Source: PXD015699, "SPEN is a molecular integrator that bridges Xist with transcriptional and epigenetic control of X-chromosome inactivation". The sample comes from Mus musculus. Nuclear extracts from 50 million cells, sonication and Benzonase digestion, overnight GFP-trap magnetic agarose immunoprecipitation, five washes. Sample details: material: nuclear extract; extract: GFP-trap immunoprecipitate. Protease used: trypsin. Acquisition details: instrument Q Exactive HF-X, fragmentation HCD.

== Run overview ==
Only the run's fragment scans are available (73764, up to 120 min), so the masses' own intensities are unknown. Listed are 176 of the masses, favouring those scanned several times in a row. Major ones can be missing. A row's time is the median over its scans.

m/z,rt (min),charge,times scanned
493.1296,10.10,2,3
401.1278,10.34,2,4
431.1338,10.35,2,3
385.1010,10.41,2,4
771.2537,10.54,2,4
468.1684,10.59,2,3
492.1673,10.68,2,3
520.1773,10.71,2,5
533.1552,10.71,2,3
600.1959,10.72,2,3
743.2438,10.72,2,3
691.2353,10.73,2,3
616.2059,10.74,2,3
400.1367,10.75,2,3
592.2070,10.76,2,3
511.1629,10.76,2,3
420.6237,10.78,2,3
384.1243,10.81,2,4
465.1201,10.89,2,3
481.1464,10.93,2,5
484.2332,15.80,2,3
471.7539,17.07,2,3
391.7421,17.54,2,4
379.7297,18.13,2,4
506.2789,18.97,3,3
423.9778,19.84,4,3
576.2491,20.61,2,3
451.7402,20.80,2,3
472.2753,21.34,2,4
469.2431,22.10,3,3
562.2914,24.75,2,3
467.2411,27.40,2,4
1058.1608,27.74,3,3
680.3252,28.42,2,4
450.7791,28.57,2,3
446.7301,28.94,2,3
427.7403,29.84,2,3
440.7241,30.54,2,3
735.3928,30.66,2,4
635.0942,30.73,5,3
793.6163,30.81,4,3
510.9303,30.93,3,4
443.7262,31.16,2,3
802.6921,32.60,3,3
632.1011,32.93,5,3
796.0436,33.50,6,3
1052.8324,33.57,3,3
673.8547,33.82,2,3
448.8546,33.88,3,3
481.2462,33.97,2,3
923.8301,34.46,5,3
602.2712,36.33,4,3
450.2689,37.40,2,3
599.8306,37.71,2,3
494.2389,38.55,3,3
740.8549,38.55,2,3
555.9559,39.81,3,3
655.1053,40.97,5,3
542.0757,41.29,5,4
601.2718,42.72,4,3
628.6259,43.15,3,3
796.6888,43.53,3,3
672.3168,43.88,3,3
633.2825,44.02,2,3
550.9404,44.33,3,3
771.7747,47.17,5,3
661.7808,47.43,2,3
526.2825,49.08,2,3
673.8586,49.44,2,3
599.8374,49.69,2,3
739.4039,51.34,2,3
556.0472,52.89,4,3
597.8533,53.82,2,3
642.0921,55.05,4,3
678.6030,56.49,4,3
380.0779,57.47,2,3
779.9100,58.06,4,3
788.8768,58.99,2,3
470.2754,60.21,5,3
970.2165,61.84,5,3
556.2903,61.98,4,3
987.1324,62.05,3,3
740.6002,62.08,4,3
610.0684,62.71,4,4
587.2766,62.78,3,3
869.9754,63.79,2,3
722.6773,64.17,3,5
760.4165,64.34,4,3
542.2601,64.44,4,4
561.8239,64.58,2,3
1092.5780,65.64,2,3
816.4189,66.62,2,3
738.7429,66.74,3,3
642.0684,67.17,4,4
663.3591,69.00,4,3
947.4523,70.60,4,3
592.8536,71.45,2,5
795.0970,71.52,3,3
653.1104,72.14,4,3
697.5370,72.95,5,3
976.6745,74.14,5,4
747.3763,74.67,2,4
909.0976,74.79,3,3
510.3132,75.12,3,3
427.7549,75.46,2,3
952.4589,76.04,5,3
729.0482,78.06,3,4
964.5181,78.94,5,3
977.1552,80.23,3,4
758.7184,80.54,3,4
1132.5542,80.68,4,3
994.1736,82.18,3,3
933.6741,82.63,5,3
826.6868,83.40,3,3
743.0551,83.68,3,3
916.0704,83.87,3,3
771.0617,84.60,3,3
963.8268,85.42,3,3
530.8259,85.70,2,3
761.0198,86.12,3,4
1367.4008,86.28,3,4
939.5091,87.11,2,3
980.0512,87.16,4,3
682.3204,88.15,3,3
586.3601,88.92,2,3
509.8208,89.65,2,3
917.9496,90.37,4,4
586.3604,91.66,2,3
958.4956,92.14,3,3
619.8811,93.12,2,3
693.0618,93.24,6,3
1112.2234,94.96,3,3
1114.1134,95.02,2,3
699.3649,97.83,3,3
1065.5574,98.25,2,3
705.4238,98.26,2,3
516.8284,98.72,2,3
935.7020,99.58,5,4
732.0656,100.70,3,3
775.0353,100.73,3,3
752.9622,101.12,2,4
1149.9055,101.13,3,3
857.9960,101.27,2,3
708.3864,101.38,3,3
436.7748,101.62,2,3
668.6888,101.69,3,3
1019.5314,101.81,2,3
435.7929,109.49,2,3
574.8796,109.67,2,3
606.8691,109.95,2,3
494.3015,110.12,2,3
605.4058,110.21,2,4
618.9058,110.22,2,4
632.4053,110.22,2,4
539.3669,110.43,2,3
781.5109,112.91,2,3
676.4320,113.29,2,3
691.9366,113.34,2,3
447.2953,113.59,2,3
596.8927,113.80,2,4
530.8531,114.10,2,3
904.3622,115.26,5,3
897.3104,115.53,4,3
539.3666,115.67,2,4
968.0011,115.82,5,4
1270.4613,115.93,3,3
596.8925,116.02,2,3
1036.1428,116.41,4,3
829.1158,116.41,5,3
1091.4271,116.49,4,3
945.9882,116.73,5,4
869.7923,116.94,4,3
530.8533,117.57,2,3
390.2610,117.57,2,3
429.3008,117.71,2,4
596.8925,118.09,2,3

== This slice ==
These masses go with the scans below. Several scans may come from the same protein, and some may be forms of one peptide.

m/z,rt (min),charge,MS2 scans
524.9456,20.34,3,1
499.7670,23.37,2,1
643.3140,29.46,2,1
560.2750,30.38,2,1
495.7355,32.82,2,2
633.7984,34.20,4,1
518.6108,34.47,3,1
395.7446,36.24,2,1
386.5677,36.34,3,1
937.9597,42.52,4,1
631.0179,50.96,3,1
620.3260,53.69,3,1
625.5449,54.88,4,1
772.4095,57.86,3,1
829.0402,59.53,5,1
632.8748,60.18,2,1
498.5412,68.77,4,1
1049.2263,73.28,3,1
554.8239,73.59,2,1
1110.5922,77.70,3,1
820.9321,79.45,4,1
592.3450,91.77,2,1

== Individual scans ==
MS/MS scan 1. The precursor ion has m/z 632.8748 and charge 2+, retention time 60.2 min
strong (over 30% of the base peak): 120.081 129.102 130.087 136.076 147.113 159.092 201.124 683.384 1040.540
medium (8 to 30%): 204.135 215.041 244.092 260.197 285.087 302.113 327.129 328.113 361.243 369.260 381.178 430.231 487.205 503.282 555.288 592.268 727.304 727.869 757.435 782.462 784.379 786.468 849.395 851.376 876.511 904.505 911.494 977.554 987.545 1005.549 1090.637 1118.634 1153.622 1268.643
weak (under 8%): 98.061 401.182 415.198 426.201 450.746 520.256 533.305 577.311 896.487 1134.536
Peptide call: RVLPSFGFTLK [99%]
Identified fragments: imm(F) 120.081; y1-18 129.102; y1-17 130.087; y1 147.113; y2 260.197; y3 361.243; b3 369.260; b9^2 503.282; b6-17 683.384; b7 757.435; a8 876.511; y8 896.487; b8 904.505; a9 977.554; b9-18 987.545; b9 1005.549; y10-18 1090.637; b10 1118.634
Looks chimeric with: QDTVWDIEEVPRPEGK, 3+, precursor 633.31. Ions: y2 204.135; b2 244.092; y4 430.231; y8 911.494; y9 1040.540; y10 1153.622; y11 1268.643

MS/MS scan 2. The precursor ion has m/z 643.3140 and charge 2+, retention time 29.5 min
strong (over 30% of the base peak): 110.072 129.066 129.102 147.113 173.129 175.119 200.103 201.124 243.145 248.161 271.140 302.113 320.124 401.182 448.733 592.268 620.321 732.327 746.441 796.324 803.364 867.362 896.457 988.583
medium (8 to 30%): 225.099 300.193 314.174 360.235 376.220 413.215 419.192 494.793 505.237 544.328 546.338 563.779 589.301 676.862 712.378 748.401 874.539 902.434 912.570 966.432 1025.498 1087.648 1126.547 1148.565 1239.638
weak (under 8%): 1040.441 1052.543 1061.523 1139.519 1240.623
Peptide call: no reliable match

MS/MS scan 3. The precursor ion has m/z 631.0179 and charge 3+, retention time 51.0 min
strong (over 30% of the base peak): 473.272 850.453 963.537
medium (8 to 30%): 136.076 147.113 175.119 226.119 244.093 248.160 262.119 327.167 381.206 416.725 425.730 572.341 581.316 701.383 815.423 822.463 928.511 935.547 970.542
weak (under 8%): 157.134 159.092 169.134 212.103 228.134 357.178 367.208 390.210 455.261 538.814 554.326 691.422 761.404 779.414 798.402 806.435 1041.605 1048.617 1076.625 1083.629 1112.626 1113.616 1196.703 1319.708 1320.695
Peptide call: AAARPNPTAILNEVPQTK [99%]
Identified fragments: y1 147.113; internal-PN 212.103; internal-PQ 226.119; y4-18^2 228.134; internal-NE 244.093; y2 248.160; internal-PQT 327.167; internal-LNE 357.178; b8-18^2 381.206; b8^2 390.210; b9-18^2 416.725; b9^2 425.730; y4-18 455.261; y4 473.272; b11^2 538.814; y5-18 554.326; y5 572.341; b6 581.316; y6 701.383; b8 779.414; y7-17 798.402; y7 815.423; a9 822.463; b9 850.453; y8 928.511; a10 935.547; b10 963.537; b11 1076.625; y10 1112.626; b13 1319.708

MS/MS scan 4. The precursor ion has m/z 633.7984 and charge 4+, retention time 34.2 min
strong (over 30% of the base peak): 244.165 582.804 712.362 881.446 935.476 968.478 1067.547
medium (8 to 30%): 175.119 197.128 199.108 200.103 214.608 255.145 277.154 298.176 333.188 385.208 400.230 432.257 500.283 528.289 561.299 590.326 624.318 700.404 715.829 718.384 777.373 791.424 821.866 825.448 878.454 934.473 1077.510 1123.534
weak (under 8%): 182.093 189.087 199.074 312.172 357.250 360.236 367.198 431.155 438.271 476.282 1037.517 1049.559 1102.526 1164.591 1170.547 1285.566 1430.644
Peptide call: FEKEGTRGHQMEPDLSEEVSAR [90%]
Identified fragments: y1 175.119; y3 333.188; y4 432.257; y5 561.299; b12^2 715.829; y7 777.373; b14^2 821.866; y10 1102.526; b12 1430.644
Looks chimeric with: TPVSYQNTISR, 2+, precursor 633.33. Ions: b2 199.108; b3 298.176; b4 385.208; y4 476.282; y5 590.326; y6 718.384; y7 881.446; y8 968.478; y9 1067.547

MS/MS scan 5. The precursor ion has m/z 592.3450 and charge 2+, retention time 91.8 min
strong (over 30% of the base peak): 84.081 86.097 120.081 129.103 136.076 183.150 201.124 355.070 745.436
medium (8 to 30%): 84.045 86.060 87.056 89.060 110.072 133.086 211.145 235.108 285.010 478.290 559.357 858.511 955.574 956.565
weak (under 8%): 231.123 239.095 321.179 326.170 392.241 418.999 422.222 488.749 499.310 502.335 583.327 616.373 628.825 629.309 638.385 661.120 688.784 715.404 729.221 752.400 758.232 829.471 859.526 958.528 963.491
Peptide call: DIPIWGTLIR [99%]
Identified fragments: imm(L/I) 86.097; a2 201.124; b3 326.170; y8^2 478.290; y4 502.335; y5 559.357; y6 745.436; y8 955.574

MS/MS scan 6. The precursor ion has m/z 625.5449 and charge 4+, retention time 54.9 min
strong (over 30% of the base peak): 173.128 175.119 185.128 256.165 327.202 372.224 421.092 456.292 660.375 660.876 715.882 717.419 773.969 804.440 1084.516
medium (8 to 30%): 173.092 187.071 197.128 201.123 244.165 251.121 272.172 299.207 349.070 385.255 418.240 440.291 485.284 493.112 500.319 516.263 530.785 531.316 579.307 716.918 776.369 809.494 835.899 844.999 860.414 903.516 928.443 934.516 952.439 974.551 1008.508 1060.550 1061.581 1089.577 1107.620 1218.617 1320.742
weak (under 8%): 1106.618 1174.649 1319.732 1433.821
Peptide call: ATGEADVHFDTHEDAVAAMLKDR [90%]
Identified fragments: b2 173.092; y1 175.119; y3 418.240; y4 531.316; y21^3 776.369; y7 804.440; y8 903.516; y16^2 928.443; y9 974.551; y10 1089.577; y11 1218.617
Looks chimeric with: LAAAILGGVDQIHIKPGAK, 3+, precursor 624.71. Ions: b2 185.128; b3 256.165; b4 327.202; y4 372.224; y5 500.319

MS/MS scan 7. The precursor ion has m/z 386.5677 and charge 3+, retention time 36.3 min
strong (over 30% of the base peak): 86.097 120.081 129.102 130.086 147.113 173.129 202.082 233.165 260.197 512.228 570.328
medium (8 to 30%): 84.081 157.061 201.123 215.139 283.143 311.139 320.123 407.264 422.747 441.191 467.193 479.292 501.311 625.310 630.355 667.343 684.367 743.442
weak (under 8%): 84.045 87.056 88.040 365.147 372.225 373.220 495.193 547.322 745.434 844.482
Peptide call: SLLTIEKTPR [99%]
Identified fragments: imm(E-18) 84.045; imm(K-17) 84.081; imm(L/I) 86.097; a2 173.129; b2 201.123; y6^2 372.225; y3 373.220; y7^2 422.747; y8^2 479.292; y4 501.311; y5 630.355; y6 743.442; y7 844.482

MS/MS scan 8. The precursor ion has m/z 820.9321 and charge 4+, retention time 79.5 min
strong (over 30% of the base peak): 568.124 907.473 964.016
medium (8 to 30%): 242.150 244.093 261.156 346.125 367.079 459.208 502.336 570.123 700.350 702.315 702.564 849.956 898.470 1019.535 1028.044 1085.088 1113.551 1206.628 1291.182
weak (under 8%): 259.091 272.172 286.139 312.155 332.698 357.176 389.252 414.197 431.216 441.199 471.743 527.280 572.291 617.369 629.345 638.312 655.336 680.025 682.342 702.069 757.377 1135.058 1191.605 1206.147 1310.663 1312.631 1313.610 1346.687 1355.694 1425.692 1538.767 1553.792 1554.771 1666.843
Peptide call: LSEELQGLDQLQLDNDVLRQQVEDLKNK [99%]
Identified fragments: internal-LQ 242.150; internal-DQ 244.093; internal-EE 259.091; y2 261.156; internal-GLD 286.139; b3-18 312.155; internal-SEE 346.125; internal-LDQ 357.176; y3 389.252; internal-QGLD 414.197; a4 431.216; b4-18 441.199; b4 459.208; y4 502.336; b5 572.291; y5 617.369; y10^2 629.345; b6-18 682.342; b6 700.350; b7 757.377; y14^2 849.956; y15-18^2 898.470; y15^2 907.473; y16^2 964.016; y17-17^2 1019.535; y17^2 1028.044; b10 1113.551; y20^2 1206.147; y22^2 1291.182; y23-17^2 1346.687

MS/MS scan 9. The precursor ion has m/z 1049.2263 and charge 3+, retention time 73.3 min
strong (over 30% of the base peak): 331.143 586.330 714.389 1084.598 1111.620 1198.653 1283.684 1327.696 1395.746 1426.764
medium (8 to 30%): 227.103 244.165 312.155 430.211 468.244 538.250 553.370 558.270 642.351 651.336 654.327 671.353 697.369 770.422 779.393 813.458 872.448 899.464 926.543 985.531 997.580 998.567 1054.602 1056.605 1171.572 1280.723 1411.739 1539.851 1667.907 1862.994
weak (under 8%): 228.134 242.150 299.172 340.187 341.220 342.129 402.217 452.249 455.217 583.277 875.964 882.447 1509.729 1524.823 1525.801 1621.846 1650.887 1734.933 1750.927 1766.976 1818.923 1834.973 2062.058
Peptide call: SSTRTPELIVPVDPELQPSTSTEQPVIPK [90%]
Identified fragments: y2 244.165; internal-PVD 312.155; internal-PEL 340.187; y6^2 341.220; internal-DPE 342.129; internal-DPEL 455.217; internal-PELQ 468.244; internal-PVDPE 538.250; y5 553.370; y12^2 642.351; internal-PVDPEL 651.336; y13-18^2 697.369; b8 872.448; y16^2 875.964; b9 985.531; a10 1056.605; b10 1084.598; b12 1280.723; y12 1283.684; b13 1395.746; y13 1411.739; y26-18^2 1426.764; y14 1524.823; b15 1621.846; b16 1734.933; y16 1750.927; b17 1862.994; y19 2062.058

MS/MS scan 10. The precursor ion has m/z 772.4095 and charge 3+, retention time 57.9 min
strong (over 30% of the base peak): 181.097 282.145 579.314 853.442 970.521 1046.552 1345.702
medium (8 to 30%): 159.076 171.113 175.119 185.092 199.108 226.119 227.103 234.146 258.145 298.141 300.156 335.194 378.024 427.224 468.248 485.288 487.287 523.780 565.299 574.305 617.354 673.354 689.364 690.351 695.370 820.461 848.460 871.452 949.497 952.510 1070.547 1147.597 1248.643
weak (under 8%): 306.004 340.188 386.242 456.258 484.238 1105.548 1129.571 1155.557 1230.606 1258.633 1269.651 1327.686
Peptide call: SAVKTPEASVPTTPELQPFTSK [99%]
Identified fragments: b2 159.076; internal-AV 171.113; internal-TP-18 181.097; internal-TP 199.108; internal-QP 226.119; internal-PE 227.103; y2 234.146; b3 258.145; internal-PTT-18 282.145; internal-PEA 298.141; internal-PTT 300.156; y3 335.194; internal-PEL 340.188; b4 386.242; b9-18^2 427.224; internal-PELQ 468.248; internal-PEASV 484.238; b5 487.287; y9^2 523.780; y10-18^2 565.299; y10^2 574.305; y5 579.314; y12^2 673.354; y6-18 689.364; y6-17 690.351; b7-18 695.370; y7 820.461; b9-18 853.442; b9 871.452; y8 949.497; b10-18 952.510; b10 970.521; y9 1046.552; y10 1147.597; y11 1248.643; y12-18 1327.686; y12 1345.702

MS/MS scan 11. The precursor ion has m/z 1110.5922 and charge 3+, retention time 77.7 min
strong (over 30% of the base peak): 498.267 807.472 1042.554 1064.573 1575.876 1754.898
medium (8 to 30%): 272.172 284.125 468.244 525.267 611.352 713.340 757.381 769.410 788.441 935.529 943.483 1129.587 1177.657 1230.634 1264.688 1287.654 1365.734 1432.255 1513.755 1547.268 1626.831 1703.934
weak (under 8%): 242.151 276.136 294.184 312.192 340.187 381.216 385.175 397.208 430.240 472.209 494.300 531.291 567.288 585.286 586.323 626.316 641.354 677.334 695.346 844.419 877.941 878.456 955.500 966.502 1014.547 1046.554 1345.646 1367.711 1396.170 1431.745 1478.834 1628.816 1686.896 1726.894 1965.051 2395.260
Peptide call: SSVRTPESVVSTGPELQPLTSIEQPVIPEPR [99%]
Identified fragments: internal-LQ 242.151; y2 272.172; internal-GPE 284.125; internal-PLT-18 294.184; internal-PLT 312.192; internal-PEL 340.187; internal-TGPE 385.175; internal-GPEL 397.208; b4 430.240; internal-PELQ 468.244; y4 498.267; b5 531.291; y5 611.352; internal-PLTSIE 641.354; b7 757.381; y14^2 788.441; y7 807.472; b8 844.419; b17^2 877.941; y8 935.529; b9 943.483; b10 1042.554; y9-18 1046.554; y9 1064.573; b11 1129.587; y10 1177.657; b12 1230.634; y11 1264.688; b13 1287.654; y12 1365.734; y13 1478.834; b15 1513.755; y14 1575.876; b16 1626.831; y15-17 1686.896; y15 1703.934; a17 1726.894; b17 1754.898

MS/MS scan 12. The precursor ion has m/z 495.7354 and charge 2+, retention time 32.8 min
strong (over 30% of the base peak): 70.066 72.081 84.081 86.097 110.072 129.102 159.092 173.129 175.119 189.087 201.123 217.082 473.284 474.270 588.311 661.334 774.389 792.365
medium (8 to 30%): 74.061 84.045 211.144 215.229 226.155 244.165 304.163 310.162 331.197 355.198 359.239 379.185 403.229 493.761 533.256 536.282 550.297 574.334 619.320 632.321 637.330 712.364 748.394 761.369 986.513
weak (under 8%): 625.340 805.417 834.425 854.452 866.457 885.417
Peptide call: SEWNAVER [99%]
Identified fragments: imm(V) 72.081; imm(E-18) 84.045; imm(W) 159.092; y1 175.119; a2 189.087; b2 217.082; y2 304.163; y6-17^2 379.185; y3 403.229; y4 474.270; y5 588.311; y6 774.389; y7-18 885.417

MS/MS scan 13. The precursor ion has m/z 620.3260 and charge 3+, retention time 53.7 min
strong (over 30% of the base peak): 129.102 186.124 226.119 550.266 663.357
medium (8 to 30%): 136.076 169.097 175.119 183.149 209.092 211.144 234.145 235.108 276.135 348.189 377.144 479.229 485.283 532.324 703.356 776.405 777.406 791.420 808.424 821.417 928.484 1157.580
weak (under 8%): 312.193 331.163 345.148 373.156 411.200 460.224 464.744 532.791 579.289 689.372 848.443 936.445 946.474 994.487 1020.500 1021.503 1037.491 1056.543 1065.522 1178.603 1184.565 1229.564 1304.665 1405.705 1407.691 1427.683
Peptide call: DKPITFTQHQMPLFR [99%]
Identified fragments: y1 175.119; b2-18 226.119; internal-PIT 312.193; y7^2 464.744; y4 532.324; y5 663.357; y11^2 703.356; y6 791.420; y13^2 808.424; y7 928.484; y8 1056.543; y9 1157.580; b10-18 1178.603; y10 1304.665; y11 1405.705

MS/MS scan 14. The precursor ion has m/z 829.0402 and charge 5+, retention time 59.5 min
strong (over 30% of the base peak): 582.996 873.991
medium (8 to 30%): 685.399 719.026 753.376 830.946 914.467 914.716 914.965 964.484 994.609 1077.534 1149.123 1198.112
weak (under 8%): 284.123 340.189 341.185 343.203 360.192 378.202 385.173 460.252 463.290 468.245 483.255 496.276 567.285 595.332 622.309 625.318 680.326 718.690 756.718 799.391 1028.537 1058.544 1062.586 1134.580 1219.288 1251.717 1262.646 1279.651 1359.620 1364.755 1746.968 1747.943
Peptide call: GRPSKS[Phospho]PNKTPEPLISTGPELQPPTSIEQPVIPKPTSR [55%]; or GRPSKSPNKT[Phospho]PEPLISTGPELQPPTSIEQPVIPKPTSR [15%]; or GRPS[Phospho]KSPNKTPEPLISTGPELQPPTSIEQPVIPKPTSR [15%]
Identified fragments under the best match: internal-GPE 284.123; internal-EPL 340.189; y6^2 343.203; internal-TGPE 385.173; y4 460.252; internal-PELQ 468.245; internal-PPTSI 496.276; b10^2 567.285; y16^3 582.996; b6-98 595.332; internal-PPTSIE 625.318; b12^2 680.326; y6 685.399; b20^3 718.690; b20^3 iso1 719.026; y16^2 873.991; b18^2 964.484; y9 994.609; b20-98^2 1028.537; b20^2 1077.534; b22-98^2 1149.123; b22^2 1198.112; y11 1251.717; y16 1746.968

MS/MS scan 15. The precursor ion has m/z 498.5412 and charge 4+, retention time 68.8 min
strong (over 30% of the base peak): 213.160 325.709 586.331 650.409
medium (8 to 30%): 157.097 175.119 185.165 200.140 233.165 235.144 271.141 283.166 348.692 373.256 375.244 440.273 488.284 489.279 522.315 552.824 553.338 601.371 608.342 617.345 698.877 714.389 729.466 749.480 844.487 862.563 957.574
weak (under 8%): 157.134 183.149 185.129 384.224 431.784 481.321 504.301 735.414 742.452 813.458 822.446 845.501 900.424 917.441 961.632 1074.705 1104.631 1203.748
Peptide call: GVNLFEQELVLVPIHRK [99%]
Identified fragments: b2 157.097; b3 271.141; y5^2 325.709; y6^2 375.244; b4 384.224; y7^2 431.784; y3 440.273; y8^2 481.321; internal-PIHR 504.301; y5 650.409; y6 749.480; y7 862.563; b8 917.441; y8 961.632; y9 1074.705; y10 1203.748

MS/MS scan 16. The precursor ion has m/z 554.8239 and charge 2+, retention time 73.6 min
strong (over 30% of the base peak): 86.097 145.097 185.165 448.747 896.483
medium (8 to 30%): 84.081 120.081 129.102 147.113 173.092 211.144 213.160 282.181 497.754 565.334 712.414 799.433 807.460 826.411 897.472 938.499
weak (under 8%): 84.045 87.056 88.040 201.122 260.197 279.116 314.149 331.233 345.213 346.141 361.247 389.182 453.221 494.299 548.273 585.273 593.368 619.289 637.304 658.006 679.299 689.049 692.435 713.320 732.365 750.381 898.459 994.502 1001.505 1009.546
Against scan 1, the neutral mass is about 156.10 Da lighter. The peaks in common include scan 1's y1, y2, y3 and y8. Moved by the same mass: scan 1's b3 to 213.160 (b2 here).
Peptide call: VLPSFGFTLK [99%]
Identified fragments: imm(K-17) 84.081; imm(L/I) 86.097; imm(F) 120.081; y1-18 129.102; y1 147.113; a2 185.165; internal-LP 211.144; b2 213.160; y2 260.197; y3 361.247; internal-PSFG 389.182; y8^2 448.747; y5 565.334; y7 799.433; y8 896.483

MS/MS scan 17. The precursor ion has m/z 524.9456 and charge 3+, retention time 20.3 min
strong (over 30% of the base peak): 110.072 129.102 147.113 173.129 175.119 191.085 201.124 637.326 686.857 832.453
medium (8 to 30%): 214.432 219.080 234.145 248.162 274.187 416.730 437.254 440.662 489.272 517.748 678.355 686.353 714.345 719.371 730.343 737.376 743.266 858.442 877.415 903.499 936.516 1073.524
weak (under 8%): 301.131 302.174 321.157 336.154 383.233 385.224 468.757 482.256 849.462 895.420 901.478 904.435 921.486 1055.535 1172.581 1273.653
Peptide call: VTVTVSQKEESHTK [99%]
Identified fragments: imm(H) 110.072; y1-18 129.102; y1 147.113; a2 173.129; b2 201.124; y2 248.162; internal-TVT 302.174; b4-18 383.233; y3 385.224; y11^2 637.326; y12-17^2 678.355; y12^2 686.857; y6 730.343; y13^2 737.376; y7 858.442; y9 1073.524; y10 1172.581; y11 1273.653

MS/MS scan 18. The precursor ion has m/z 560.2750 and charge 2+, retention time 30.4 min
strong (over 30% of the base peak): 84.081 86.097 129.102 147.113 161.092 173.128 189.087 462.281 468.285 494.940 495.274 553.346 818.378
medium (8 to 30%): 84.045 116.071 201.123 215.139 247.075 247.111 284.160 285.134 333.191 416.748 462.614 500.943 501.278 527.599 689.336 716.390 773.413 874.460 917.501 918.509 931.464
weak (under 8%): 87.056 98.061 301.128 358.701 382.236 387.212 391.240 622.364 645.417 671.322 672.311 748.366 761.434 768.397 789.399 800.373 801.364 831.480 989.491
Peptide call: STLENQNWK [99%]
Identified fragments: imm(E-18) 84.045; imm(K-17) 84.081; imm(L/I) 86.097; imm(N) 87.056; y1-18 129.102; y1 147.113; a2 161.092; b2 189.087; b3-18 284.160; y2 333.191; y5-17 672.311; y5 689.336; y6-18 800.373; y6 818.378; y7 931.464
Looks chimeric with: MDTGPQSLSGK, 2+, precursor 560.77. Ions: b2 247.075; y7 716.390; y8 773.413; y9 874.460; y10 989.491

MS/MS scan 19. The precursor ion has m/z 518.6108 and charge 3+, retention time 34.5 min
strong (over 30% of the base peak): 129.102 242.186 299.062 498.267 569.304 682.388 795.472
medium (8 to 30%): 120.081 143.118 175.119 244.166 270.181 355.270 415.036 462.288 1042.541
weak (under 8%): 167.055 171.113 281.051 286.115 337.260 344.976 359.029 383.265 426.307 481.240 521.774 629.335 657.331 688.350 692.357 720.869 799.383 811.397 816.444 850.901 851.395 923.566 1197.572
Peptide call: LGNNLPEKDISEPK [90%]
Identified fragments: y1-18 129.102; a2 143.118; b2 171.113; y2 244.166; y9^2 521.774; y6 688.350; y12^2 692.357; y13^2 720.869; y7 816.444; y9 1042.541
Looks chimeric with: IKIIAPPER, 2+, precursor 518.83. Ions: y1 175.119; b2 242.186; b3 355.270; y4 498.267; y5 569.304; y6 682.388; y7 795.472; y8 923.566

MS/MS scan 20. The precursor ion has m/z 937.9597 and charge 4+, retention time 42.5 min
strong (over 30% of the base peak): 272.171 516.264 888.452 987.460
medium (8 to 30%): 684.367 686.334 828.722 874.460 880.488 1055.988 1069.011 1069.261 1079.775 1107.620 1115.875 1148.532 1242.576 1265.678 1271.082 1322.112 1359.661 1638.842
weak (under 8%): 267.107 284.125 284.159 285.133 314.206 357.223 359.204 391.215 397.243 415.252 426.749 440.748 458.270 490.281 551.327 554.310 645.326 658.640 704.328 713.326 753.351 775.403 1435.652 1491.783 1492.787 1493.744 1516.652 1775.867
Peptide call: SIRTPEPVVQTGPEFHPSTSTEQPDTREPSSQAR [90%]
Identified fragments: internal-GPE 284.125; internal-FH 285.133; b3 357.223; b7^2 391.215; b8^2 440.748; b4 458.270; b9^2 490.281; y9^2 516.264; b10^2 554.310; y6 645.326; y18^3 658.640; b6 684.367; y12^2 686.334; y19^3 704.328; y20^3 753.351; y22^3 828.722; b8 880.488; b16^2 888.452; y18^2 987.460; y19^2 1055.988; b10 1107.620; y22^2 1242.576; b12 1265.678; y23^2 1271.082; b25^2 1359.661; b14 1491.783; b14 iso1 1492.787; b15 1638.842

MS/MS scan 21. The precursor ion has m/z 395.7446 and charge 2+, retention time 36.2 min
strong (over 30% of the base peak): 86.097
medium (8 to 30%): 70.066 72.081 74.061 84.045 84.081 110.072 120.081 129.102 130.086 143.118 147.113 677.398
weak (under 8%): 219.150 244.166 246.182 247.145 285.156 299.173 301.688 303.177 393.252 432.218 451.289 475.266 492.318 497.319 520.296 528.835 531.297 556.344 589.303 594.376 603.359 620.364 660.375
Peptide call: LGQVFVK [98%]
Identified fragments: imm(V) 72.081; imm(Q-17) 84.045; imm(K-17) 84.081; imm(L/I) 86.097; imm(F) 120.081; y1-18 129.102; y1-17 130.086; a2 143.118; y1 147.113; internal-VF-28 219.150; y2 246.182; internal-VF 247.145; internal-GQV 285.156; b3 299.173; y3 393.252; y4 492.318; y6-17 660.375; y6 677.398

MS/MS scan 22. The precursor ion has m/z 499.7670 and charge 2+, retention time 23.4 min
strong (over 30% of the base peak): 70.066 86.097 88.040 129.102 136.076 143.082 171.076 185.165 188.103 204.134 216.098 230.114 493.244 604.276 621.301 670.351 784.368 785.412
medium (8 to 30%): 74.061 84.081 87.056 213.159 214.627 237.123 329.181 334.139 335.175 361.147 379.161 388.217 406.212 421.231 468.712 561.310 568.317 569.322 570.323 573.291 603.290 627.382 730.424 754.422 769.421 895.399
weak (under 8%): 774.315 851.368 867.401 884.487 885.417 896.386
Peptide call: TQVPGGAPGSK [90%]
Identified fragments: imm(P) 70.066; a1 74.061; imm(K-17) 84.081; y1-18 129.102; b2 230.114; b3 329.181; y4 388.217; y7 573.291; y8 670.351; y9 769.421
Looks chimeric with: NTYQSAMGK, 2+, precursor 500.23. Ions: y2 204.134; b2 216.098; y3 335.175; b3 379.161; y4 406.212; y5 493.244; y6 621.301; y7 784.368; y8 885.417

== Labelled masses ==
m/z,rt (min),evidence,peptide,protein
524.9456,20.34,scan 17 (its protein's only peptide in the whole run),VTVTVSQKEESHTK,Tatdn2 (rests on one peptide)
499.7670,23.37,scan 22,TQVPGGAPGSK,Znf516
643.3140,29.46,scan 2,unlabelled,-
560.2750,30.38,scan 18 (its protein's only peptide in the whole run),STLENQNWK,Ncaph (rests on one peptide)
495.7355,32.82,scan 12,SEWNAVER,Pes1
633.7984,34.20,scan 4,FEKEGTRGHQMEPDLSEEVSAR,Senp2
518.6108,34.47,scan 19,LGNNLPEKDISEPK,Znf516
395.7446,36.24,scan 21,LGQVFVK,Kmt2b
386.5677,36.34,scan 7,SLLTIEKTPR,Mdc1
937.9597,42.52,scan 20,SIRTPEPVVQTGPEFHPSTSTEQPDTREPSSQAR,Mdc1
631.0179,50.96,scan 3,AAARPNPTAILNEVPQTK,Yju2
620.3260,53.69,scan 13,DKPITFTQHQMPLFR,Senp2
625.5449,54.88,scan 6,ATGEADVHFDTHEDAVAAMLKDR,Grsf1
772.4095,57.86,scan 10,SAVKTPEASVPTTPELQPFTSK,Mdc1
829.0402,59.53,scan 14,GRPSKS[Phospho]PNKTPEPLISTGPELQPPTSIEQPVIPKPTSR (site uncertain),Mdc1
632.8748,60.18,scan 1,RVLPSFGFTLK,Senp2
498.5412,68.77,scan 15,GVNLFEQELVLVPIHRK,Senp2
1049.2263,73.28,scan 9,SSTRTPELIVPVDPELQPSTSTEQPVIPK,Mdc1
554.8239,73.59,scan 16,VLPSFGFTLK,Senp2
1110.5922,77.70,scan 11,SSVRTPESVVSTGPELQPLTSIEQPVIPEPR,Mdc1
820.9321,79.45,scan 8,LSEELQGLDQLQLDNDVLRQQVEDLKNK,Usf1
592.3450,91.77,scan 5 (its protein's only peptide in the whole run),DIPIWGTLIR,Lpcat1 (rests on one peptide)

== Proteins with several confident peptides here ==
- Scans 1, 4, 13, 15 and 16: 5 peptides of Sentrin-specific protease 2 (Senp2, Q91ZX6). These scans cover residues 145-155, 306-327, 459-475 and 561-575 of its 588 residues.
- Scans 7, 9, 10, 11, 14 and 20: 6 peptides of Mediator of DNA damage checkpoint protein 1 (Mdc1, Q5PSV9). These scans cover residues 143-152, 1052-1080, 1123-1160, 1169-1199, 1249-1282 and 1286-1307 of its 1707 residues.
- Scans 19 and 22: 2 peptides of Zinc finger protein 516 (Znf516, Q7TSH3). These scans cover residues 617-630 and 831-841 of its 1157 residues.